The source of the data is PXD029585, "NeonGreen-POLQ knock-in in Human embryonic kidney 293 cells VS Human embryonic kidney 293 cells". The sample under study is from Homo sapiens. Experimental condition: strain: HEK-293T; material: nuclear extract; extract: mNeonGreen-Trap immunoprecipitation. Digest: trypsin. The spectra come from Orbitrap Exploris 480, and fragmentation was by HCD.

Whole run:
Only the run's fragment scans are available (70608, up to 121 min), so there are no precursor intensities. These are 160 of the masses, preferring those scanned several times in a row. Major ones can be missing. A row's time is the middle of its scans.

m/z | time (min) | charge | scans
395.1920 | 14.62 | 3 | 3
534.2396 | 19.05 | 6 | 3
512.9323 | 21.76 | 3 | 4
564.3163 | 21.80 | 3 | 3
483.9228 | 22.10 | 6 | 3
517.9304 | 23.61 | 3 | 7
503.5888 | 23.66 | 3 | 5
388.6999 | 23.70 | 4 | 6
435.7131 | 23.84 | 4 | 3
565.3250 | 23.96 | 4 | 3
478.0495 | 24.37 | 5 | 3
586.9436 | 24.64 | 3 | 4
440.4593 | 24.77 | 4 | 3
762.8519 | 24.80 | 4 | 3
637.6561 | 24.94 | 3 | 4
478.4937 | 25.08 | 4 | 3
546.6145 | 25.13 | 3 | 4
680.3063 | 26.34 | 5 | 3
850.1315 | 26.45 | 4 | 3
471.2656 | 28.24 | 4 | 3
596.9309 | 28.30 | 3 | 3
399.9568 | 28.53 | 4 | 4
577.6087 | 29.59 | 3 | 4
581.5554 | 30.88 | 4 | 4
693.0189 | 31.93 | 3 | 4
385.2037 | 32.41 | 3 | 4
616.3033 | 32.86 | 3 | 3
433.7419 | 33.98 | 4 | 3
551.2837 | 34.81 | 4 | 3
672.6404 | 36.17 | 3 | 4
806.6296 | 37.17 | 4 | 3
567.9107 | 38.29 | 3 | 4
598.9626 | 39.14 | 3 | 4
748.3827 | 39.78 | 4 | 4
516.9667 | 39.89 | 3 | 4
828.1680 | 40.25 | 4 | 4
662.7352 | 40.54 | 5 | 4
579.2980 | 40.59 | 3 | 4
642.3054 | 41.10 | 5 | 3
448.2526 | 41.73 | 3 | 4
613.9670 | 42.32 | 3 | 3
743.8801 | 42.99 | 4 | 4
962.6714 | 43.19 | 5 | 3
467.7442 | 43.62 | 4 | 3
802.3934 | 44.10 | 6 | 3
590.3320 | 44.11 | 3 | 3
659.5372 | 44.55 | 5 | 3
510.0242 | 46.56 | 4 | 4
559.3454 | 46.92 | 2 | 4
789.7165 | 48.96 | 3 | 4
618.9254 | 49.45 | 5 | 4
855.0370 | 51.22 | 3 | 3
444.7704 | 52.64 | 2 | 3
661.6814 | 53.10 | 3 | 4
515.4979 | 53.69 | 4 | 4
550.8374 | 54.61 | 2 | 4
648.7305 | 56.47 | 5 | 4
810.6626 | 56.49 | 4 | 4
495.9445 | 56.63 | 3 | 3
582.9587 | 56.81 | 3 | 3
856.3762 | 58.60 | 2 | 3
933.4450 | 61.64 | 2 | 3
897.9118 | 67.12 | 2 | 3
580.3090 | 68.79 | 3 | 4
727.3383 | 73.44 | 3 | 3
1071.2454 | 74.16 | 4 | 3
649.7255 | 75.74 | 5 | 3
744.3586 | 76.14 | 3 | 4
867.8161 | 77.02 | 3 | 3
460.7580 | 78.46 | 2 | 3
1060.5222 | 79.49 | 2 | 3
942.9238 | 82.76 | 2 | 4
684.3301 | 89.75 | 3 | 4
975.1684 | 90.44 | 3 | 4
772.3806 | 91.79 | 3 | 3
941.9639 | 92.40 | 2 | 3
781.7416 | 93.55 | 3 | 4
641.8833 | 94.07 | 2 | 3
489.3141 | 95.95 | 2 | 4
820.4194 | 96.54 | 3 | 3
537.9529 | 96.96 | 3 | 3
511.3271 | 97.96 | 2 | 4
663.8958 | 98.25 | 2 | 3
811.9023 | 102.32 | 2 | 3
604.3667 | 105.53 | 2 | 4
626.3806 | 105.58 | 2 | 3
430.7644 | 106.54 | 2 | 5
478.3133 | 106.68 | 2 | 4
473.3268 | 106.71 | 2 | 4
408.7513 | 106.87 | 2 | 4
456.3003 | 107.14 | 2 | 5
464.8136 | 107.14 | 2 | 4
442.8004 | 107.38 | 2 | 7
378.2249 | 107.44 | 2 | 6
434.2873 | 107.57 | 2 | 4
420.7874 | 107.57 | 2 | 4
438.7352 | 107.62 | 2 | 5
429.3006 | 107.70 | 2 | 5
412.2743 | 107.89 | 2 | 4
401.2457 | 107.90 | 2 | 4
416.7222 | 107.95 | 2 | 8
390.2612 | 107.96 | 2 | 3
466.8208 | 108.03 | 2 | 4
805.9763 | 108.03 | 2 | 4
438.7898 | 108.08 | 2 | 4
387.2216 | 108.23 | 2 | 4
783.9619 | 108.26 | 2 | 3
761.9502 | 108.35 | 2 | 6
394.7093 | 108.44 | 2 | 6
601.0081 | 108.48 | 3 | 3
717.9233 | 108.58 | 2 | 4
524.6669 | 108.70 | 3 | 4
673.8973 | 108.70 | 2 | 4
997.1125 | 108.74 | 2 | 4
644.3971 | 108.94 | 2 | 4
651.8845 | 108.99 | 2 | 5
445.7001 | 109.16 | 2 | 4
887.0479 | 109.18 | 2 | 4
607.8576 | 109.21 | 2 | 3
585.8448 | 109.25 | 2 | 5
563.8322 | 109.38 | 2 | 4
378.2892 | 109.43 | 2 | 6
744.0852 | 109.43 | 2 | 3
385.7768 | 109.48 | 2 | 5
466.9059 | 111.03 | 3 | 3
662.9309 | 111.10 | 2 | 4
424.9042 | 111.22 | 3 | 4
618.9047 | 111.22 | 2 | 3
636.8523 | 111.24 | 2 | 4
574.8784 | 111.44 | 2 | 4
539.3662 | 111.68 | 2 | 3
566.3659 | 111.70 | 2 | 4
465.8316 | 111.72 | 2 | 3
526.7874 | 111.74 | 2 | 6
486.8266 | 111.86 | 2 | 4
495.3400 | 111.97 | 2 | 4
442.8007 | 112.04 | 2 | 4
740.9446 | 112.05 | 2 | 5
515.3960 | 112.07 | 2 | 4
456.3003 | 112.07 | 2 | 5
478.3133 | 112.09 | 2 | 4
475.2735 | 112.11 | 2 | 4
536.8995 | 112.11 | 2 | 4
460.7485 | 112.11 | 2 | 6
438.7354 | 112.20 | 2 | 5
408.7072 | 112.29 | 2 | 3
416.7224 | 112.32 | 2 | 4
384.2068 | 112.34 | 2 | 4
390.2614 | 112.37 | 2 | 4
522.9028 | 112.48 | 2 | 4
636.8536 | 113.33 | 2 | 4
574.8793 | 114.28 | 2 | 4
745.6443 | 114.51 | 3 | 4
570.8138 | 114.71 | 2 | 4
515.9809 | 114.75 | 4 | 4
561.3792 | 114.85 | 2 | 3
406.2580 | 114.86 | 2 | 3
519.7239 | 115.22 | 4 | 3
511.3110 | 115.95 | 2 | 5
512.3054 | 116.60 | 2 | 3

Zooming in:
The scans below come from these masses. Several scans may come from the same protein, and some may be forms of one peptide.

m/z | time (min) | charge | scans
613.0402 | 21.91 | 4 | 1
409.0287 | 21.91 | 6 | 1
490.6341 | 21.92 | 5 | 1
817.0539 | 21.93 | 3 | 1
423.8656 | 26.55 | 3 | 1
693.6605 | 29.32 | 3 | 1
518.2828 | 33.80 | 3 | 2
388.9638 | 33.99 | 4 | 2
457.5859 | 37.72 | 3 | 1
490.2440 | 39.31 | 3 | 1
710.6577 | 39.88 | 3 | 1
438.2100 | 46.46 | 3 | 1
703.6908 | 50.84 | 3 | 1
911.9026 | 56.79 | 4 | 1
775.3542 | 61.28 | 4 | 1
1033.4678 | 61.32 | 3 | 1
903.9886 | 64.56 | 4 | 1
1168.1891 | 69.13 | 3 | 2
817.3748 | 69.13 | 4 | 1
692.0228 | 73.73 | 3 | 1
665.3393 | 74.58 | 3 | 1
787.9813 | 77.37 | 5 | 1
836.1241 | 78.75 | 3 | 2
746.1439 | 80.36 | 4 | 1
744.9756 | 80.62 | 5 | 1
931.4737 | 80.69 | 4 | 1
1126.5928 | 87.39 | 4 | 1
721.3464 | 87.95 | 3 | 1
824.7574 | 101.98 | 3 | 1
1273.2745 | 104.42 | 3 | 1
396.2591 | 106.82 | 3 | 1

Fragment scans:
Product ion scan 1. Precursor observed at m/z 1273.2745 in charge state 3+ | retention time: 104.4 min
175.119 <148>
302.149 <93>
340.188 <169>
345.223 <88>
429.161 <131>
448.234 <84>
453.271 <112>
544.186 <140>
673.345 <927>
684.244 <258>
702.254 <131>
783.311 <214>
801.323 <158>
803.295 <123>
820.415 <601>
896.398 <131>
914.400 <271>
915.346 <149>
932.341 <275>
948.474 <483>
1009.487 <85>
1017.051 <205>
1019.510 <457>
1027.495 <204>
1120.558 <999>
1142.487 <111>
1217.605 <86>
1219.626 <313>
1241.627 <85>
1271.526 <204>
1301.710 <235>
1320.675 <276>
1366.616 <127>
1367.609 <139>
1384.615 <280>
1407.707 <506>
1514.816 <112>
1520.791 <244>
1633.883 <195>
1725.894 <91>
Candidate sequences: {"VTEDENDEPIEIPSEDDGTVLLSTVTAQFPGACGLR": "very high"}
Assigned peaks: y1 175.119, int FPG 302.149, int EPI 340.188, y3 345.223, int PSED 429.161, y4 448.234, int PIEI 453.271, int PSEDD 544.186, y7 673.345, y8 820.415, b8 932.341, y9 948.474, y10 1019.510, y11 1120.558, b10 1142.487, y24 2+ 1217.605, y12 1219.626, b11 1271.526, y13 1320.675, b12 1384.615, y14 1407.707, y15 1520.791, y16 1633.883

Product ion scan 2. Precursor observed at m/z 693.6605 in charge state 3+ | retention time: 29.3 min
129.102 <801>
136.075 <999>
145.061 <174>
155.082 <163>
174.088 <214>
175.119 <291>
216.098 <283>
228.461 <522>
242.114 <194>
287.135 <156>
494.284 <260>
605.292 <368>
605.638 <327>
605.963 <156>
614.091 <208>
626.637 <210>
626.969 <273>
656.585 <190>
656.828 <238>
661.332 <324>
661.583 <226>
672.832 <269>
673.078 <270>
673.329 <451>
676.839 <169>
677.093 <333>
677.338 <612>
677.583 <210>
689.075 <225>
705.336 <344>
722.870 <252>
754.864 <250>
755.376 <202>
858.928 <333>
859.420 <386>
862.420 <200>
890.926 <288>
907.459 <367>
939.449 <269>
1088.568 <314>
Candidate sequences: {"NSPGSQVASNPRQAAYEM[Oxidation]R": "high"}
Assigned peaks: Imm-Y 136.075, a2 174.088, y1 175.119, int SPG 242.114, y17 3+ 626.637, y17 3+ isotope 626.969, y12 2+ 705.336, y13-CH4SO 2+ 722.870, y13 2+ 754.864, y16-CH4SO 2+ 858.928, y15 2+ 862.420, y16 2+ 890.926, y17 2+ 939.449

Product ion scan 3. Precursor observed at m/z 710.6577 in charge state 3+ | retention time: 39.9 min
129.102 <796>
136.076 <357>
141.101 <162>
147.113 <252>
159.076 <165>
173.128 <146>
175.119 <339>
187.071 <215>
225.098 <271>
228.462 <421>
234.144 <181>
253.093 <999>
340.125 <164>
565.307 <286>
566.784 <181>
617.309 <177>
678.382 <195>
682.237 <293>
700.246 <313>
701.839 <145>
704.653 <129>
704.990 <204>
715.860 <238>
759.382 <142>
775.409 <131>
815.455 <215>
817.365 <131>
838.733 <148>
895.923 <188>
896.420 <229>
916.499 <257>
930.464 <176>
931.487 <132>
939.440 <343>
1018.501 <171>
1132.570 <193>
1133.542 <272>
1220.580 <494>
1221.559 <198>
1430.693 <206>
Candidate sequences: {"DHSGSESPISDEEERLQSK": "very high"}
Assigned peaks: y1-H2O 129.102, y1 147.113, a2 225.098, y2 234.144, b2 253.093, b3 340.125, b7-H2O 682.237, b7 700.246, precursor-H2O 3+ 704.653, precursor-NH3 3+ 704.990, y12 2+ 715.860, y13 2+ 759.382, y16 2+ 895.923, y16 2+ isotope 896.420, y17 2+ 939.440, y9 1133.542, y10 1220.580, y12 1430.693

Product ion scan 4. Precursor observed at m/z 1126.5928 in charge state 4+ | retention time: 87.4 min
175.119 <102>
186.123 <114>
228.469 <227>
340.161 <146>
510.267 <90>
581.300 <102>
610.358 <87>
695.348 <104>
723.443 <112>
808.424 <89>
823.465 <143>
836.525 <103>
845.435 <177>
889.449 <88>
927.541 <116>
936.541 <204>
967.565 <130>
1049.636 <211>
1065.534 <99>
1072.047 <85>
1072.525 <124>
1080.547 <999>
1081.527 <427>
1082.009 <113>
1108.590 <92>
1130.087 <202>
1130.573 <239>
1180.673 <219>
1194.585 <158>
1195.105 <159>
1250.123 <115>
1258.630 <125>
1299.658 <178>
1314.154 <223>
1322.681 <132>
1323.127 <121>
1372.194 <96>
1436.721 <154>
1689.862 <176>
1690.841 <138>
Candidate sequences: none found

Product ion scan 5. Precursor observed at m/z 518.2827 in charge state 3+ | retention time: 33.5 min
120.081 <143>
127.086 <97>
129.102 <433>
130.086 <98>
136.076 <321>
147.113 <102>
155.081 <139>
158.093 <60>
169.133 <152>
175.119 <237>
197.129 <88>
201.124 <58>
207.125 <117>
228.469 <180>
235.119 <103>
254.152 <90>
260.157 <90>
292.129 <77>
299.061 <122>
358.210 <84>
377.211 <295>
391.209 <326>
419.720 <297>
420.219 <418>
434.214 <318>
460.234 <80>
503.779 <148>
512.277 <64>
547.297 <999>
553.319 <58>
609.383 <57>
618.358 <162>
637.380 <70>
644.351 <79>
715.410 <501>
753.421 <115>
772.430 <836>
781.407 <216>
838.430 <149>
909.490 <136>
Candidate sequences: {"RYNIPHGPVVGSTR": "very high"}
Assigned peaks: int GP-CO 127.086, Imm-Y 136.076, int GP 155.081, y1-NH3 158.093, int PV-CO 169.133, y1 175.119, int PV 197.129, int PH-CO 207.125, int PH 235.119, int GPV 254.152, y7 2+ 358.210, b6 2+ 391.209, b7 2+ 419.720, y4 420.219, b3 434.214, y10 2+ 503.779, precursor-H2O 3+ 512.277, b4 547.297, y6 618.358, b5 644.351, y7 715.410, a6 753.421, y8 772.430, b6 781.407, b7 838.430, y9 909.490

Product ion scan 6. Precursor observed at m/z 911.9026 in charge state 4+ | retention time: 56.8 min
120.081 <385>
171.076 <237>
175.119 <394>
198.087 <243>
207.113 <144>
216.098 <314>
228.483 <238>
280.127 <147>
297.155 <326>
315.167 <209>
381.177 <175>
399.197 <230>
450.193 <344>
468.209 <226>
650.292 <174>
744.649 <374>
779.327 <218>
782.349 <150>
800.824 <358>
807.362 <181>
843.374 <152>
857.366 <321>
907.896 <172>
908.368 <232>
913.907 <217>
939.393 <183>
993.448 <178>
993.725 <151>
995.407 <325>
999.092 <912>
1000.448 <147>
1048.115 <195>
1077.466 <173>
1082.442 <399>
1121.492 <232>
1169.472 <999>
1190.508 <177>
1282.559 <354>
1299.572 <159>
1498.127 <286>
Candidate sequences: {"QSVTSFPDADAFHHQVHDDDLLSSSEEECKDR": "high"}
Assigned peaks: Imm-F 120.081, y1 175.119, b2-H2O 198.087, b2 216.098, b3-H2O 297.155, b3 315.167, y5 650.292, y6 779.327, y7 908.368, y16 2+ 939.393, y8 995.407, b27 3+ 999.092, y27 3+ 1048.115, y9 1082.442, y19 2+ 1121.492, y10 1169.472, y11 1282.559, b27 2+ 1498.127

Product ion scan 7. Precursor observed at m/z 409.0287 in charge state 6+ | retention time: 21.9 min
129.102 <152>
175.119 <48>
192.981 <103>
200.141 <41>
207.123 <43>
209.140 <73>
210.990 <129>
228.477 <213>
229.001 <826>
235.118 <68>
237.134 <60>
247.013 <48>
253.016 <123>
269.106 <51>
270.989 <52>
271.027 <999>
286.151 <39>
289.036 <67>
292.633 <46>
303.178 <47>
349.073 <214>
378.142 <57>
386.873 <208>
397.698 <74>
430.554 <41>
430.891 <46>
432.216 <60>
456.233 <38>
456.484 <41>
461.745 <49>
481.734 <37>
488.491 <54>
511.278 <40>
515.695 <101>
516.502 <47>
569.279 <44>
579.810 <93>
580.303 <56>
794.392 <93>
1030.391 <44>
Candidate sequences: {"QEHPHTDSDLMHVKPQHEQR": "high"}
Assigned peaks: y1 175.119, y2-NH3 286.151, y2 303.178, b3-NH3 378.142, y9 3+ 386.873, y6 2+ 397.698, y10 3+ 430.554, y10 3+ isotope 430.891, y3 432.216, y7 2+ 461.745, y8 2+ 511.278, b9-NH3 2+ 515.695, y4 569.279, y9 2+ 579.810, y6 794.392, b9-NH3 1030.391

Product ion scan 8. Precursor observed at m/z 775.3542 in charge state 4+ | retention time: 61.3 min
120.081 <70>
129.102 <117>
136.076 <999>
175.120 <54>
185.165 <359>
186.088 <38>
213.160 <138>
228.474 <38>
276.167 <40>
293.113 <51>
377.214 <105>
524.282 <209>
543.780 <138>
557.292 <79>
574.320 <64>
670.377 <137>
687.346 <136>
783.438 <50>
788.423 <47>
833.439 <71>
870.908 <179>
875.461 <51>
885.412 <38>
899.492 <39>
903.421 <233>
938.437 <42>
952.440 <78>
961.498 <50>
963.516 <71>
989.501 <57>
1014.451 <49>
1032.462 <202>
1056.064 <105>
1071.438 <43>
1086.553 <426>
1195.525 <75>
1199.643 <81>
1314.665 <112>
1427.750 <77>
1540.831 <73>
Candidate sequences: {"KEDALLYQSKGYNDDYYEESYFTTR": "very high"}
Assigned peaks: Imm-F 120.081, Imm-Y 136.076, y1 175.120, y2 276.167, int YE 293.113, y3 377.214, y4 524.282, b5 557.292, b6 670.377, y5 687.346, b7 833.439, b15 2+ 870.908, y7-H2O 885.412, y7 903.421, b16 2+ 952.440, b8 961.498, y8-H2O 1014.451, y8 1032.462, y9 1195.525
Likely co-fragmented peptide: LVGQGASAVLLDLPNSGGEAQAKK [z=3] - b2 213.160, b9 783.438, y8 788.423, y9 875.461, y10 989.501, y11 1086.553, y12 1199.643, y13 1314.665, y14 1427.750, y15 1540.831

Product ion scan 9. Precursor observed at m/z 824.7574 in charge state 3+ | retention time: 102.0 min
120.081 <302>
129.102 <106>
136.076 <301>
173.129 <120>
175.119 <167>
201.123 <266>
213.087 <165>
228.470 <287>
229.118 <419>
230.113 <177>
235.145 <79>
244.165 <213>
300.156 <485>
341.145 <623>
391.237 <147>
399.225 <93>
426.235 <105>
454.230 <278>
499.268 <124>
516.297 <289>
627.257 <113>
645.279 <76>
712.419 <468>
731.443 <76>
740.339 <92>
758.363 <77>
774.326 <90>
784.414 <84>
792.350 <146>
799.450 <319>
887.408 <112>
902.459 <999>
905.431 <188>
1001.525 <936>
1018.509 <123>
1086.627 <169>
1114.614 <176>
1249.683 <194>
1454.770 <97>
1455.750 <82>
Candidate sequences: {"FSLDEEAILPDQIVCSPVPMLR": "high"}
Assigned peaks: Imm-F 120.081, int SL-CO 173.129, y1 175.119, int SL 201.123, int PD 213.087, int PDQ 341.145, int LPDQ 454.230, y4-NH3 499.268, y4 516.297, y6 712.419, b7-H2O 774.326, y14 2+ 784.414, b7 792.350, y7 799.450, b8-H2O 887.408, y8 902.459, b8 905.431, y9 1001.525, b9 1018.509, y10 1114.614
Likely co-fragmented peptide: DLAVYNQLLNIFPK [z=2] - b2 229.118, y2 244.165, b3 300.156, y3 391.237, b4 399.225, y6 731.443, y9 1086.627

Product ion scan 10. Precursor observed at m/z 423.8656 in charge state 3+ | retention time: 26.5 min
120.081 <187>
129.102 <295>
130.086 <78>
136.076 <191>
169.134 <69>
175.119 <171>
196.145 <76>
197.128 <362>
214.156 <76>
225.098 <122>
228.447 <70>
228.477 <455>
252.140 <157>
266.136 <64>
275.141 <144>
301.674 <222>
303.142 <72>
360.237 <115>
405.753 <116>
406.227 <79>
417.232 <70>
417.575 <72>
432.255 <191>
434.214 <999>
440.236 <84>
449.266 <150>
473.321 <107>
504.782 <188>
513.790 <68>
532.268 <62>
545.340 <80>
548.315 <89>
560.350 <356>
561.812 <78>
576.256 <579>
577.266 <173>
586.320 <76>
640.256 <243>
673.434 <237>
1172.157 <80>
Candidate sequences: {"YRNPVSQCM[Oxidation]R": "high"}
Assigned peaks: Imm-Y 136.076, y1 175.119, b4 2+ 266.136, b2-NH3 303.142, a3 406.227, b3 434.214, y5-CH4SO 576.256, y5 640.256

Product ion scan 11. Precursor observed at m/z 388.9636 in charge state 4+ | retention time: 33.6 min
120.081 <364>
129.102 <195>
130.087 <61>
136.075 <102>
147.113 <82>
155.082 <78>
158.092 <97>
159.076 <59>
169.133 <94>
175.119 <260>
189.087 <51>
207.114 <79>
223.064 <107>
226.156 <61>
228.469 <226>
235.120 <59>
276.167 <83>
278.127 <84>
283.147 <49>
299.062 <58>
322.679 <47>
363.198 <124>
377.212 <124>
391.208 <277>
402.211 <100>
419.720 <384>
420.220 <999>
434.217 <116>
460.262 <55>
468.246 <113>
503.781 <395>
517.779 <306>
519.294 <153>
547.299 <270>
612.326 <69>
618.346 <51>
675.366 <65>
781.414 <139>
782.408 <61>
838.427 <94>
The same neutral mass as scan 5, at another charge and at about the same time. Recurring here: scan 5's b4, b6, b6 2+, b7, b7 2+, y1, y4 and y10 2+.
Candidate sequences: {"RYNIPHGPVVGSTR": "very high"}
Assigned peaks: Imm-Y 136.075, int GP 155.082, y1-NH3 158.092, y1 175.119, int ST 189.087, int PH 235.120, y2 276.167, b5 2+ 322.679, y3 363.198, b6 2+ 391.208, y4-H2O 402.211, b7 2+ 419.720, y4 420.220, b3 434.217, b8 2+ 468.246, y10 2+ 503.781, b9 2+ 517.779, y5 519.294, b4 547.299, b6 781.414, b7 838.427

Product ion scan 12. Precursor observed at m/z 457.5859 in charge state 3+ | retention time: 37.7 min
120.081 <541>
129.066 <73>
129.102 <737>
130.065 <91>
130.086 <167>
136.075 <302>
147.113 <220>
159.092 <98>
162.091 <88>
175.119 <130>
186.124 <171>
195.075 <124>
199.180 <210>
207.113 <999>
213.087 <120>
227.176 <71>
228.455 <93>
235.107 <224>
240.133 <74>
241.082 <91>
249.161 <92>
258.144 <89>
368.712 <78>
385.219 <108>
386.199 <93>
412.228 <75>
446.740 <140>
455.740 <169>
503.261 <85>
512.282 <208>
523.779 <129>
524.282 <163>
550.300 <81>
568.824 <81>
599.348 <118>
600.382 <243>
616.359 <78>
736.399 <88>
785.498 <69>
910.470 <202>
Candidate sequences: {"SFILSSHLTTHK": "very high"}
Assigned peaks: Imm-F 120.081, y1-H2O 129.102, y1-NH3 130.086, y1 147.113, int IL-CO 199.180, a2 207.113, int IL 227.176, b2 235.107, y6 2+ 368.712, y3 385.219, y7 2+ 412.228, y8 2+ 455.740, y9 2+ 512.282, y10 2+ 568.824, y5 599.348, y8 910.470

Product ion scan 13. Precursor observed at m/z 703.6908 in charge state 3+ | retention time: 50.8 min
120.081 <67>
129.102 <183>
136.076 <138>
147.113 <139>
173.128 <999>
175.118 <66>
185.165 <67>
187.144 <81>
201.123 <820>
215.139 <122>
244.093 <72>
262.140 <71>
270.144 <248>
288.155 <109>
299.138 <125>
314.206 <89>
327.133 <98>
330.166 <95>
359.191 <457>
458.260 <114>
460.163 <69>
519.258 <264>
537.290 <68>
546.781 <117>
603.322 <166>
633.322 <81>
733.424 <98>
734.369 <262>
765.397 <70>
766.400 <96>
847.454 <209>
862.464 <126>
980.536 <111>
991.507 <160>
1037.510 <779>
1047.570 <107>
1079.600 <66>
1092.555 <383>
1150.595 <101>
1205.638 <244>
Candidate sequences: {"SSLVNESEIIPASNGHEVAR": "low"}
Assigned peaks: y1 175.118, b3-H2O 270.144, b3 288.155, int SEI 330.166, int NESE 460.163, y10 2+ 519.258, y10 1037.510, y11 1150.595
Likely co-fragmented peptide: TVITEEFKVPDK [z=2] - y1 147.113, b2 201.123, y2 262.140, b3 314.206, y3 359.191, y4 458.260, y6 733.424, y7 862.464, y8 991.507, b9 1047.570, y9 1092.555, y10 1205.638

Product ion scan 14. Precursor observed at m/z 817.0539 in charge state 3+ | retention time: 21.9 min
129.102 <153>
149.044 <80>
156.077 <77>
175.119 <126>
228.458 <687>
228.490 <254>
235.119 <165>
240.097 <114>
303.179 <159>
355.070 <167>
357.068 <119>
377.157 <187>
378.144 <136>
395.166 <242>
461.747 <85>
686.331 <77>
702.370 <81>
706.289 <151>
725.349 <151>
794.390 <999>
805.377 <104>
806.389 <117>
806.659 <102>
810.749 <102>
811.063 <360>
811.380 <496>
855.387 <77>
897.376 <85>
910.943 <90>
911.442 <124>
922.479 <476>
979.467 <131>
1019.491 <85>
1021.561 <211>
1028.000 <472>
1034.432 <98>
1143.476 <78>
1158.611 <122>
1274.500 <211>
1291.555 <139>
The same neutral mass as scan 7, at another charge and at about the same time. The peaks in common include scan 7's y1, y2, y6 and y7 2+.
Candidate sequences: {"QEHPHTDSDLMHVKPQHEQR": "high"}
Assigned peaks: y1 175.119, int HP 235.119, b2-H2O 240.097, y2 303.179, b3-H2O 377.157, b3-NH3 378.144, b3 395.166, y7 2+ 461.747, b12-NH3 2+ 706.289, y6 794.390, precursor-H2O 3+ 811.063, precursor-NH3 3+ 811.380, y15 2+ 910.943, y15 2+ isotope 911.442, y7 922.479, y16 2+ 979.467, y17-NH3 2+ 1019.491, y8 1021.561, y17 2+ 1028.000, b10-NH3 1143.476, y9 1158.611, b11-NH3 1274.500, b11 1291.555

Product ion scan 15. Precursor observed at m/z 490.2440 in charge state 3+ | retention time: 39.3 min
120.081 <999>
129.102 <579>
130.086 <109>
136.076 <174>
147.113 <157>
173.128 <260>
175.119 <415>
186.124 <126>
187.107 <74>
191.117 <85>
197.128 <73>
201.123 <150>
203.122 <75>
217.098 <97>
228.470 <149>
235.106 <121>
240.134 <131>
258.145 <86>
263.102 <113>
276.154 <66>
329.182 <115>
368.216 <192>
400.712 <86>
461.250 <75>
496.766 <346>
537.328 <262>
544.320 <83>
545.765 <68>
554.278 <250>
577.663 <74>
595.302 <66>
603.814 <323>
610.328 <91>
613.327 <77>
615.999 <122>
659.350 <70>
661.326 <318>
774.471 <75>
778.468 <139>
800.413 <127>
Candidate sequences: {"FDVDAADEKFRR": "very high"}
Assigned peaks: Imm-F 120.081, y1 175.119, a2 235.106, int EK-H2O 240.134, int EK 258.145, b2 263.102, y5 2+ 368.216, y7 2+ 461.250, y8 2+ 496.766, y9-NH3 2+ 545.765, y9 2+ 554.278, y10-NH3 2+ 595.302, y10 2+ 603.814, y11 2+ 661.326

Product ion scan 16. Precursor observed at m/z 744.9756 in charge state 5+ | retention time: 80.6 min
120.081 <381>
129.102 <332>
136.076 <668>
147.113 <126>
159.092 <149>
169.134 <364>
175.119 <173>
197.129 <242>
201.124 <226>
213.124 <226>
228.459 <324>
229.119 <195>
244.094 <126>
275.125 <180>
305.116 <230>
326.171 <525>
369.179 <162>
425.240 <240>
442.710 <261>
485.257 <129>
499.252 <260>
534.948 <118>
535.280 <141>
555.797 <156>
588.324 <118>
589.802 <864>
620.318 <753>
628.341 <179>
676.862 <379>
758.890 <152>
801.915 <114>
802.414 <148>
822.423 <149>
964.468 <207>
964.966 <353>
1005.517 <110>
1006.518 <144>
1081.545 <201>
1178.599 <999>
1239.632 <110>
Candidate sequences: {"HHPLHDFILELYQTGSTEPVEVPPELCHGIQGK": "high"}
Assigned peaks: Imm-F 120.081, y1-H2O 129.102, Imm-Y 136.076, y1 147.113, int PV-CO 169.134, int PV 197.129, int VE-CO 201.124, int VE 229.119, b2 275.125, int EPV 326.171, b6 2+ 369.179, int PVEV 425.240, b7 2+ 442.710, b4 485.257, b8 2+ 499.252, y15 3+ 534.948, y15 3+ isotope 535.280, b9 2+ 555.797, y11 2+ 589.802, b10 2+ 620.318, b11 2+ 676.862, y15 2+ 801.915, y15 2+ isotope 802.414, b13 2+ 822.423, y10 1081.545, y11 1178.599, b10 1239.632

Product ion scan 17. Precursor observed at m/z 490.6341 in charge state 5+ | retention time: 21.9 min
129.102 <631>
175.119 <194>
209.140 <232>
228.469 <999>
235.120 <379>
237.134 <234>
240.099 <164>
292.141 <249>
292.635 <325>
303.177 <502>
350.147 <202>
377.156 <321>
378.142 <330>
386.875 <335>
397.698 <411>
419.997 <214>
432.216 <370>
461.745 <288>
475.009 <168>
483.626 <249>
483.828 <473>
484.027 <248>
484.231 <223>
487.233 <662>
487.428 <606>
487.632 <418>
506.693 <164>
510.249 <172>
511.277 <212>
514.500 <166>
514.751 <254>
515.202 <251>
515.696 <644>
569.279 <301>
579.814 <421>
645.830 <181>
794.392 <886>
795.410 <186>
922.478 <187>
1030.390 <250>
Same neutral mass as scan 7, in a different charge state and at about the same time. Recurring here: scan 7's y3, y4, y6, y6 2+, y7 2+, y8 2+, y9 2+ and y9 3+.
Candidate sequences: {"QEHPHTDSDLMHVKPQHEQR": "high"}
Assigned peaks: y1 175.119, int HV-CO 209.140, int HP 235.120, int HV 237.134, b2-H2O 240.099, y2 303.177, b3-H2O 377.156, b3-NH3 378.142, y9 3+ 386.875, y6 2+ 397.698, y3 432.216, y7 2+ 461.745, precursor-NH3 5+ 487.233, y8 2+ 511.277, b9-H2O 2+ 515.202, b9-NH3 2+ 515.696, y4 569.279, y9 2+ 579.814, y6 794.392, y7 922.478, b9-NH3 1030.390

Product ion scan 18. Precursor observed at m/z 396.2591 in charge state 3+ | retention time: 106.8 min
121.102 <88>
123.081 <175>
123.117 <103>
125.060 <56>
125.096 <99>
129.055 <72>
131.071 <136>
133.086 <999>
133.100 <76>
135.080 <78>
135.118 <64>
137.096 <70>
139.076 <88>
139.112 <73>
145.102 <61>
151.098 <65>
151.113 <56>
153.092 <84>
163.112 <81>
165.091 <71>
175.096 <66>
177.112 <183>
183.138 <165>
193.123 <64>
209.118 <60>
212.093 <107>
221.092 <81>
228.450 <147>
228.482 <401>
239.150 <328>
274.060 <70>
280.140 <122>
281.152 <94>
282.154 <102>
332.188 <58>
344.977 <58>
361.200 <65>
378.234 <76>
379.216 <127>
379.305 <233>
Candidate sequences: unknown

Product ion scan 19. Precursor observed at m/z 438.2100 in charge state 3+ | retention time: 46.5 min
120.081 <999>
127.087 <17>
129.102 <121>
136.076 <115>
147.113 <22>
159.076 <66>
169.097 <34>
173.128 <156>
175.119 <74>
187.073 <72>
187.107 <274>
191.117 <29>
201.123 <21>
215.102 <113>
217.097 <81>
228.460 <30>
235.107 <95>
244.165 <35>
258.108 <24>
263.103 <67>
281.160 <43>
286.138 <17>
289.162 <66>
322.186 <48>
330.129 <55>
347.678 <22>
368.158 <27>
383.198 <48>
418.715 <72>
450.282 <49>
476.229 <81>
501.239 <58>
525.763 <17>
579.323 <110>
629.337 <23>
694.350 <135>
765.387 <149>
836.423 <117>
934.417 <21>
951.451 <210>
Relative to scan 15, the neutral mass is about 156.10 Da lighter. Recurring here: scan 15's b2 and y1. Moved by the same mass, divided by the ion's charge: scan 15's y7 2+ to 383.198 (y6 2+ here), y8 2+ to 418.715 (y7 2+ here), y9 2+ to 476.229 (y8 2+ here), y10 2+ to 525.763 (y9 2+ here).
Candidate sequences: {"FDVDAADEKFR": "very high"}
Assigned peaks: Imm-F 120.081, int DA-CO 159.076, y1 175.119, int DA 187.073, int DV-CO 187.107, int DV 215.102, a2 235.107, int DAA 258.108, b2 263.103, y4-H2O 2+ 281.160, int VDA 286.138, y2 322.186, int DVD 330.129, y5 2+ 347.678, y6 2+ 383.198, y7 2+ 418.715, y3 450.282, y8 2+ 476.229, y9 2+ 525.763, y4 579.323, y5 694.350, y6 765.387, y7 836.423, y8-NH3 934.417, y8 951.451

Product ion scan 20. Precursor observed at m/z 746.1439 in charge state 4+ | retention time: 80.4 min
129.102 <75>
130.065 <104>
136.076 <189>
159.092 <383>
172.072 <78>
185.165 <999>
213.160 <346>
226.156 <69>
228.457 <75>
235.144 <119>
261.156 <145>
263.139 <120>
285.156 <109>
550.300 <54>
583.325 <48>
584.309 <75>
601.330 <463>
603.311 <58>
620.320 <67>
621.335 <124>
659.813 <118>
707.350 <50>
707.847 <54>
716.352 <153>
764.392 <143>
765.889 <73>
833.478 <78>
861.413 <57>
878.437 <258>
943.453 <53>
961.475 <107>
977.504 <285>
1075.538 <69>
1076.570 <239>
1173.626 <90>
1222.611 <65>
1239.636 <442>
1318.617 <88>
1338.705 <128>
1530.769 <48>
Candidate sequences: {"LVEGILHAPDAGWGNLVYVVNYPKDNK": "high"}
Assigned peaks: y1-H2O 129.102, Imm-Y 136.076, Imm-W 159.092, int GN 172.072, a2 185.165, b2 213.160, int PK 226.156, int VY-CO 235.144, y2 261.156, int VY 263.139, int GNL 285.156, y5-H2O 583.325, y5-NH3 584.309, y5 601.330, y10 2+ 620.320, y6 764.392, b15 2+ 765.889, y7-NH3 861.413, y7 878.437, y8 977.504, y9 1076.570, b12 1173.626, y10-NH3 1222.611, y10 1239.636, y11 1338.705, b15 1530.769

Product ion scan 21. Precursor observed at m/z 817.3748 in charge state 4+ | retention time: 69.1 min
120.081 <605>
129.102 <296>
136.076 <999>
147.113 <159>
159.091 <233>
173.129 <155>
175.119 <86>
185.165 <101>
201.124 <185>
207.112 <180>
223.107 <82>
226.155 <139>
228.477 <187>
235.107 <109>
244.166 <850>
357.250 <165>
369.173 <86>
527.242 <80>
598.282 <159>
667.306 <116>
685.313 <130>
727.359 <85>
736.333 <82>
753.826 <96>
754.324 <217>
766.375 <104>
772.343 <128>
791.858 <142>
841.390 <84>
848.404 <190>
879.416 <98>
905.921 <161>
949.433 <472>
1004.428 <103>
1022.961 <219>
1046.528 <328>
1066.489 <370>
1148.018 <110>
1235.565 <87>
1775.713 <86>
Candidate sequences: {"LSPPSSSAASSYSFSDLNSTRGDADMYDLPK": "high"}
Assigned peaks: Imm-F 120.081, y1-H2O 129.102, Imm-Y 136.076, y1 147.113, a2 173.129, b2 201.124, int SF-CO 207.112, y2-H2O 226.155, int SF 235.107, y2 244.166, y3 357.250, int PPSSSA 527.242, b8 727.359, y6 766.375, y14 2+ 791.858, y15 2+ 848.404, y16 2+ 905.921, y17 2+ 949.433, y18 2+ 1022.961, y19 2+ 1066.489, y20 2+ 1148.018

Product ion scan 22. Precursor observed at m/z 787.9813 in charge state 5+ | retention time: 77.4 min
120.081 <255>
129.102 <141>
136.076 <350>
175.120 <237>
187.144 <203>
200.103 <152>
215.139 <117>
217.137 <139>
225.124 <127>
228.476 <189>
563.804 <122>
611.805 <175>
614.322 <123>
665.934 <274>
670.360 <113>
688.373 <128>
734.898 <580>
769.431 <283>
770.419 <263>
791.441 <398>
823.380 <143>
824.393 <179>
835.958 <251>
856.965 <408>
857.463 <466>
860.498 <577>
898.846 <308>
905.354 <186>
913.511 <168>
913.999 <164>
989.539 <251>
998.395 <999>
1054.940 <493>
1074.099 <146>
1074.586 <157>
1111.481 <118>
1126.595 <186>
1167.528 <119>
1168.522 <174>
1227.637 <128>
Candidate sequences: {"AQPNHDPNTHHCLCGADADLIMLGLATHEPNFTIIR": "high"}
Assigned peaks: Imm-F 120.081, y1 175.120, b2 200.103, y9 2+ 563.804, y10 2+ 614.322, y13 2+ 734.898, y14 2+ 791.441, b23 3+ 823.380, y15 2+ 856.965, y15 2+ isotope 857.463, y7 860.498, y16 2+ 913.511, y8 989.539, y9 1126.595, y10 1227.637

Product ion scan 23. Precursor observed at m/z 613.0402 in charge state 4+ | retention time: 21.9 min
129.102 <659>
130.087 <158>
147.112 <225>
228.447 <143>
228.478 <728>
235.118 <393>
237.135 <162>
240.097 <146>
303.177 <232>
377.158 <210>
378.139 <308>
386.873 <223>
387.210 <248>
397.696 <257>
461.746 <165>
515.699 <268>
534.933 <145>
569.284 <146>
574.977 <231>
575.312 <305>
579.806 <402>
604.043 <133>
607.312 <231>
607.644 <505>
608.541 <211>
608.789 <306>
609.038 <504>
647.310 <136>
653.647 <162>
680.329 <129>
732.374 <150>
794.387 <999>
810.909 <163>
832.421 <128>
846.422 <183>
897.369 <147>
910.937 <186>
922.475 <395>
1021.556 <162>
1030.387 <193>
Same neutral mass as scan 17, in a different charge state and at about the same time. Recurring here: that scan's y2, y4, y6, y6 2+, y7, y7 2+, y9 2+ and y9 3+.
Candidate sequences: {"QEHPHTDSDLMHVKPQHEQR": "high"}
Assigned peaks: int HP 235.118, int HV 237.135, b2-H2O 240.097, y2 303.177, b3-H2O 377.158, b3-NH3 378.139, y9 3+ 386.873, y9 3+ isotope 387.210, y6 2+ 397.696, y7 2+ 461.746, b9-NH3 2+ 515.699, y4 569.284, y9 2+ 579.806, precursor-H2O 4+ 608.541, precursor-NH3 4+ 608.789, precursor-NH3 4+ isotope 609.038, y6 794.387, y15 2+ 910.937, y7 922.475, y8 1021.556, b9-NH3 1030.387

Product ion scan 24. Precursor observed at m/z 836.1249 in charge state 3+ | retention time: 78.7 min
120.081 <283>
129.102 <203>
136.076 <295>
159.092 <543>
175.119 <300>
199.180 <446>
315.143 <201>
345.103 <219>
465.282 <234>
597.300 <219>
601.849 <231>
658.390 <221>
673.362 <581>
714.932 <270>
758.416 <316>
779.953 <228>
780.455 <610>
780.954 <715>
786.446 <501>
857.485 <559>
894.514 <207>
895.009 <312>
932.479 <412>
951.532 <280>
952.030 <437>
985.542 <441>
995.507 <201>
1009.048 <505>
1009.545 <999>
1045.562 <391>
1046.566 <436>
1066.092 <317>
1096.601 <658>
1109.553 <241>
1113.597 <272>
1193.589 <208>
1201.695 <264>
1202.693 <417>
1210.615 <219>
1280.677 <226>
Candidate sequences: {"WQSSSPRPVALALQQALGQELAR": "high"}
Assigned peaks: Imm-W 159.092, y1 175.119, b2 315.143, y6 673.362, y7 786.446, y8 857.485, y9 985.542, y21 2+ 1096.601, y10 1113.597, b12 1280.677

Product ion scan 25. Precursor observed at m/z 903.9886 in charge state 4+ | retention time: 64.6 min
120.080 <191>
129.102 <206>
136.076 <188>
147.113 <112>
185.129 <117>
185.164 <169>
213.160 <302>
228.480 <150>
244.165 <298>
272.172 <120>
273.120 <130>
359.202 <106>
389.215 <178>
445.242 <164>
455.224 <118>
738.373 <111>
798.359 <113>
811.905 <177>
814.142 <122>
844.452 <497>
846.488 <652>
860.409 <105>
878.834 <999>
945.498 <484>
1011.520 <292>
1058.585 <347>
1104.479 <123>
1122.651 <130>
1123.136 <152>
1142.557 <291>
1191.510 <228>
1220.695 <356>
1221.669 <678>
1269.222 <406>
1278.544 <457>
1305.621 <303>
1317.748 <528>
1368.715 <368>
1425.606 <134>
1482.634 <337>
Candidate sequences: {"GSGTGIYSNAAPPPVTYQGNLYRPLLR[Dimethyl]GQAQIPK": "very low", "GSGTGIYSNAAPPPVTYQGNLYR[Dimethyl]PLLRGQAQIPK": "very low"}
Too few site-determining ions to place the modification firmly.
Assigned peaks (first sequence): y1-H2O 129.102, Imm-Y 136.076, y1 147.113, y2 244.165, int SNA 273.120, b6-H2O 455.224, y22 3+ 846.488, y23 3+ 878.834, y21 2+ 1220.695, y22 2+ 1269.222, y23 2+ 1317.748

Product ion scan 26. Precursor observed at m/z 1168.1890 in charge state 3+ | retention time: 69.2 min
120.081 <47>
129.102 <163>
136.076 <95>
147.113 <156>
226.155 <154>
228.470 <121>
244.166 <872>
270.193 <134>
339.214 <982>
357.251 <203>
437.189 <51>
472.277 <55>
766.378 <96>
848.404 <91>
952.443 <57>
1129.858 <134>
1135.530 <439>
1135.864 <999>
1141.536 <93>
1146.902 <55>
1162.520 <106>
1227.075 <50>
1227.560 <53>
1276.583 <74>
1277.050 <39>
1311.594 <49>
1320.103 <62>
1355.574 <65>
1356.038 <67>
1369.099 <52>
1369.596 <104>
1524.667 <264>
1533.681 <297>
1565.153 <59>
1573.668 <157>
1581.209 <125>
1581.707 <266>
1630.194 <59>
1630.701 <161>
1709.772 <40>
Relative to scan 21, this peptide measures about 236.08 Da heavier. Recurring here: scan 21's y1, y2, y3, y6 and y15 2+. Shifted by that mass: that scan's b2 to 437.189 (b3 here).
Candidate sequences: {"RLS[Phospho]PPSSSAASSYSFSDLNSTRGDADMYDLPK": "high"}
Assigned peaks: Imm-F 120.081, y1-H2O 129.102, Imm-Y 136.076, y1 147.113, y2-H2O 226.155, y2 244.166, b2 270.193, b3-H3PO4 339.214, y3 357.251, b3 437.189, y4 472.277, y6 766.378, y15 2+ 848.404, y8 952.443, precursor-H3PO4 3+ 1135.530, precursor-H3PO4 3+ isotope 1135.864, precursor-NH3 3+ 1162.520, b24-H3PO4 2+ 1227.075, b25 2+ 1311.594, b26-H3PO4 2+ 1320.103, b26 2+ 1369.099, b26 2+ isotope 1369.596, b29-H3PO4 2+ 1524.667, y29 2+ 1533.681, b29-NH3 2+ 1565.153, b29 2+ 1573.668, b30-H3PO4 2+ 1581.209, b30-H3PO4 2+ isotope 1581.707, b30 2+ 1630.194, b30 2+ isotope 1630.701, b17-H3PO4 1709.772

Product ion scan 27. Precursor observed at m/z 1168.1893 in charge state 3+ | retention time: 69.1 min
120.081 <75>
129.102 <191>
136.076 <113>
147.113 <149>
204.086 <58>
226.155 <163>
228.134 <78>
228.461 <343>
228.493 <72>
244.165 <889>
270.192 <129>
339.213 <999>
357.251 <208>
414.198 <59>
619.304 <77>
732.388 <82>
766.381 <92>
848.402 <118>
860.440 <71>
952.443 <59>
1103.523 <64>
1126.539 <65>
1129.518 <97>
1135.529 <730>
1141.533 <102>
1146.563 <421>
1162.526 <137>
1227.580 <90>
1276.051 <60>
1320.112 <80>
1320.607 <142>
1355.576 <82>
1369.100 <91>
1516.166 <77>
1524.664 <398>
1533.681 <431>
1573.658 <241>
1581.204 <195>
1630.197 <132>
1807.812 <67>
Same precursor as scan 26 and at about the same time. Shared peaks include that scan's b30 2+, y1, y2, y3, y6, y8, y15 2+ and y29 2+.
Candidate sequences: {"RLS[Phospho]PPSSSAASSYSFSDLNSTRGDADMYDLPK": "high"}
Assigned peaks: Imm-F 120.081, y1-H2O 129.102, Imm-Y 136.076, y1 147.113, y2-H2O 226.155, int LN 228.134, y2 244.165, b2 270.192, b3-H3PO4 339.213, y3 357.251, y6 766.381, y15 2+ 848.402, y8 952.443, precursor-H3PO4 3+ 1135.529, b24 2+ 1276.051, b26-H3PO4 2+ 1320.112, b26-H3PO4 2+ isotope 1320.607, b26 2+ 1369.100, b29-H3PO4 2+ 1524.664, y29 2+ 1533.681, b29 2+ 1573.658, b30-H3PO4 2+ 1581.204, b30 2+ 1630.197

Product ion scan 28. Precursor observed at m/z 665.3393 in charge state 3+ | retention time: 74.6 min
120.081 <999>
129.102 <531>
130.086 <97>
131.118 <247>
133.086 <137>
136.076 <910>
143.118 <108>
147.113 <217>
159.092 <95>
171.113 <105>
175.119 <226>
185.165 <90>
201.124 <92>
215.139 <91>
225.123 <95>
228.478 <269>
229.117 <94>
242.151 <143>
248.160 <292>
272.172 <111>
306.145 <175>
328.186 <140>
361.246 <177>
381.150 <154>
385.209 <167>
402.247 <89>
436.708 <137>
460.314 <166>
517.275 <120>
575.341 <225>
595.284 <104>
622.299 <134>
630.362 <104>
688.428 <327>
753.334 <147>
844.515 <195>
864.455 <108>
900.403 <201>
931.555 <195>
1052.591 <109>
Candidate sequences: {"LQDQHMFYSGVIDVITK": "very high"}
Assigned peaks: Imm-F 120.081, y1-H2O 129.102, y1-NH3 130.086, Imm-Y 136.076, y1 147.113, int ID-CO 201.124, int IT 215.139, b2-NH3 225.123, int ID 229.117, b2 242.151, y2 248.160, int VID 328.186, y3 361.246, int DQH 381.150, int GVID 385.209, y4 460.314, y5 575.341, b5 622.299, y6 688.428, b6 753.334, y8 844.515, b7 900.403, y9 931.555

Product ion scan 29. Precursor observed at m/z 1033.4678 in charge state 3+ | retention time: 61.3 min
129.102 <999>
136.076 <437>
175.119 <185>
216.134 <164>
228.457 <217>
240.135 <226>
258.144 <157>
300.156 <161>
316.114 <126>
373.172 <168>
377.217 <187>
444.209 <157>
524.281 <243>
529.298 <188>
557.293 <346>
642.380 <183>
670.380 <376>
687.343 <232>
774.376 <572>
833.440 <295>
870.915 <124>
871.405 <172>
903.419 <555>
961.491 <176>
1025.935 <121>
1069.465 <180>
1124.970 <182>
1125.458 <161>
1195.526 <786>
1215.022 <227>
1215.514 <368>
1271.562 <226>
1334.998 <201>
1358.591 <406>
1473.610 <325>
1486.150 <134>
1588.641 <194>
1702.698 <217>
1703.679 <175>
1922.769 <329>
The same neutral mass as scan 8, in a different charge state and at about the same time. Recurring here: scan 8's b8, b15 2+, y1, y3, y4, y5, y7 and y9.
Candidate sequences: {"KEDALLYQSKGYNDDYYEESYFTTR": "very high"}
Assigned peaks: Imm-Y 136.076, y1 175.119, int SK 216.134, b2-H2O 240.135, b2 258.144, int DAL 300.156, int EDA 316.114, b3 373.172, y3 377.217, b4 444.209, y4 524.281, a5 529.298, b5 557.293, a6 642.380, b6 670.380, y5 687.343, y6 774.376, b7 833.440, b15 2+ 870.915, y7 903.419, b8 961.491, y16 2+ 1025.935, y17 2+ 1069.465, y18-NH3 2+ 1124.970, y9 1195.526, y19 2+ 1215.022, y19 2+ isotope 1215.514, y20 2+ 1271.562, y10 1358.591, y11 1473.610, y12 1588.641, y13 1702.698, y15 1922.769

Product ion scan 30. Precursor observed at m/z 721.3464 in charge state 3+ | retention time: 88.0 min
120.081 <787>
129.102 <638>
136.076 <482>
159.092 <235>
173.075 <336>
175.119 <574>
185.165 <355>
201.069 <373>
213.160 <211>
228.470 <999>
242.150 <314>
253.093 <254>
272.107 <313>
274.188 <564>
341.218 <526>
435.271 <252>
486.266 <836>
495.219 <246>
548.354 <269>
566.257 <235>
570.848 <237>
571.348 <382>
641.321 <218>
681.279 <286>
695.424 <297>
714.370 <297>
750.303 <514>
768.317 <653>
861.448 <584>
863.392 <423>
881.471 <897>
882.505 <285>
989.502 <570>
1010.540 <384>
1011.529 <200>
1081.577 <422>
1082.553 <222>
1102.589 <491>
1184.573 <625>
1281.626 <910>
Candidate sequences: {"HDELADSLPCAEGEFIFLR": "very high"}
Assigned peaks: Imm-F 120.081, int PC-CO 173.075, y1 175.119, int PC 201.069, b2 253.093, int PCA 272.107, y3 435.271, b4 495.219, y4 548.354, b5 566.257, y11 2+ 641.321, b6 681.279, y5 695.424, b7-H2O 750.303, b7 768.317, b8-H2O 863.392, y8 1010.540, y9 1081.577, y10 1184.573, y11 1281.626

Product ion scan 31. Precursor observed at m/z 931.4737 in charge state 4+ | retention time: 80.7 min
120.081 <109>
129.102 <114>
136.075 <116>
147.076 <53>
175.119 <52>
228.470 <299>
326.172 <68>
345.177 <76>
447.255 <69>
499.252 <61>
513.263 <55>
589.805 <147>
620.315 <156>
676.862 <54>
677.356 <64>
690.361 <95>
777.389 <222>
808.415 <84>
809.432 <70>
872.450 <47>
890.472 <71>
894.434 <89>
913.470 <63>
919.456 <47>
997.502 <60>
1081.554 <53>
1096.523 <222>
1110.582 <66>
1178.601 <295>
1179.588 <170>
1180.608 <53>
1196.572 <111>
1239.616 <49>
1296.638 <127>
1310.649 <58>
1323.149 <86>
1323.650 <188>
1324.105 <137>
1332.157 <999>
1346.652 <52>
Candidate sequences: {"HHPLHDFILELYQTGSTEPVEVPPELCHGIQGK isolated at M+2": "low"}
Assigned peaks: Imm-F 120.081, y1-H2O 129.102, Imm-Y 136.075, int EPV 326.172, b8 2+ 499.252, y11 2+ 589.805, b10 2+ 620.315, b11 2+ 676.862, b8 997.502, y10 1081.554, b9 1110.582, y11 1178.601, b10 1239.616

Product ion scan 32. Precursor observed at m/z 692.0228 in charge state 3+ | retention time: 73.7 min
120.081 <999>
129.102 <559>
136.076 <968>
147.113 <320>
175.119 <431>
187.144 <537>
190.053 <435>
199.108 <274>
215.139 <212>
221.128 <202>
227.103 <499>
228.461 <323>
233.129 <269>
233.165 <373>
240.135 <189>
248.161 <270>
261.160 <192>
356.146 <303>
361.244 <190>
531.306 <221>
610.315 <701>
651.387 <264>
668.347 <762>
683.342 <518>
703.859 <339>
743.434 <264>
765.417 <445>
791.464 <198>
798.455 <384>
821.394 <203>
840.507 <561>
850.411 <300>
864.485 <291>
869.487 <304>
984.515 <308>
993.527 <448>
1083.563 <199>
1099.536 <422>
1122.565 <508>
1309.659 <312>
Candidate sequences: {"RVPNSNPPEYEFLWGLR": "high"}
Assigned peaks: b2-NH3 2+ 120.081, Imm-Y 136.076, y1 175.119, y4 531.306, b6 668.347, y11 2+ 703.859, y6 791.464, y8 1083.563, y10 1309.659

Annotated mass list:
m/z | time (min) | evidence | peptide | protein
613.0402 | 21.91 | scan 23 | QEHPHTDSDLMHVKPQHEQR | LEF1
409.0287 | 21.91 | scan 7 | QEHPHTDSDLMHVKPQHEQR | LEF1
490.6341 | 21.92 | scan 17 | QEHPHTDSDLMHVKPQHEQR | LEF1
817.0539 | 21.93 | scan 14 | QEHPHTDSDLMHVKPQHEQR | LEF1
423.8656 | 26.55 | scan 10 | YRNPVSQCM[Oxidation]R | TARDBP
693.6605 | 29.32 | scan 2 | NSPGSQVASNPRQAAYEM[Oxidation]R | XRN2
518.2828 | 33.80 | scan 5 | RYNIPHGPVVGSTR | EMD
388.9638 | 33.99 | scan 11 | RYNIPHGPVVGSTR | EMD
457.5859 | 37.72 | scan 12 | SFILSSHLTTHK | ZNF708
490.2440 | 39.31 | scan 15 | FDVDAADEKFRR | XRN2
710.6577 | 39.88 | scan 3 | DHSGSESPISDEEERLQSK | SNAI2
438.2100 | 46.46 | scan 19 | FDVDAADEKFR | XRN2
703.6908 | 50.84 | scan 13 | SSLVNESEIIPASNGHEVAR (uncertain) | LEF1, if the peptide is right
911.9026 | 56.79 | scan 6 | QSVTSFPDADAFHHQVHDDDLLSSSEEECKDR | EMD
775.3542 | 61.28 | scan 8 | KEDALLYQSKGYNDDYYEESYFTTR | EMD
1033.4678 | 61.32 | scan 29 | KEDALLYQSKGYNDDYYEESYFTTR | EMD
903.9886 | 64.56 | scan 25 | GSGTGIYSNAAPPPVTYQGNLYRPLLR[Dimethyl]GQAQIPK (only a guess) | XRN2, if the peptide is right
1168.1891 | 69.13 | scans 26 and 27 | RLS[Phospho]PPSSSAASSYSFSDLNSTRGDADMYDLPK | EMD
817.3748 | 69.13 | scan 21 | LSPPSSSAASSYSFSDLNSTRGDADMYDLPK | EMD
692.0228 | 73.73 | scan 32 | RVPNSNPPEYEFLWGLR | MAGED1
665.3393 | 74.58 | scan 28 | LQDQHMFYSGVIDVITK | SLC25A32
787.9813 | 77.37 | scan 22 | AQPNHDPNTHHCLCGADADLIMLGLATHEPNFTIIR | XRN2
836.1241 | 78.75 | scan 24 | WQSSSPRPVALALQQALGQELAR | INTS1
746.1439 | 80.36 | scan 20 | LVEGILHAPDAGWGNLVYVVNYPKDNK | TARDBP
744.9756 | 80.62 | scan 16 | HHPLHDFILELYQTGSTEPVEVPPELCHGIQGK | XRN2
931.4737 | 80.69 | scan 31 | HHPLHDFILELYQTGSTEPVEVPPELCHGIQGK isolated at M+2 (uncertain) | XRN2, if the peptide is right
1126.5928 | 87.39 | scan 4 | unassigned | -
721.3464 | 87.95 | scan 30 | HDELADSLPCAEGEFIFLR | XRN2
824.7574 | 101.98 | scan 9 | FSLDEEAILPDQIVCSPVPMLR | XRN2
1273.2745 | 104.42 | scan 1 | VTEDENDEPIEIPSEDDGTVLLSTVTAQFPGACGLR | TARDBP
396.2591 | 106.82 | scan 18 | unassigned | -

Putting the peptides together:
- Scans 1, 10 and 20: 3 peptides of TAR DNA-binding protein 43 (TARDBP, Q13148). These scans cover residues 7-52 and 56-82 of its 414 residues.
- Scans 2, 9, 15, 16, 19, 22 and 30: 7 peptides of 5'-3' exoribonuclease 2 (XRN2, Q9H0D6). These scans cover residues 217-252, 287-305, 447-465, 525-536 and 689-743 of its 950 residues. Scans 25 and 31 may belong here too.
- Scans 5, 6, 8, 11, 21, 26, 27 and 29: 5 peptides of Emerin (EMD, P50402). These scans cover residues 18-31, 47-103 and 119-150 of its 254 residues.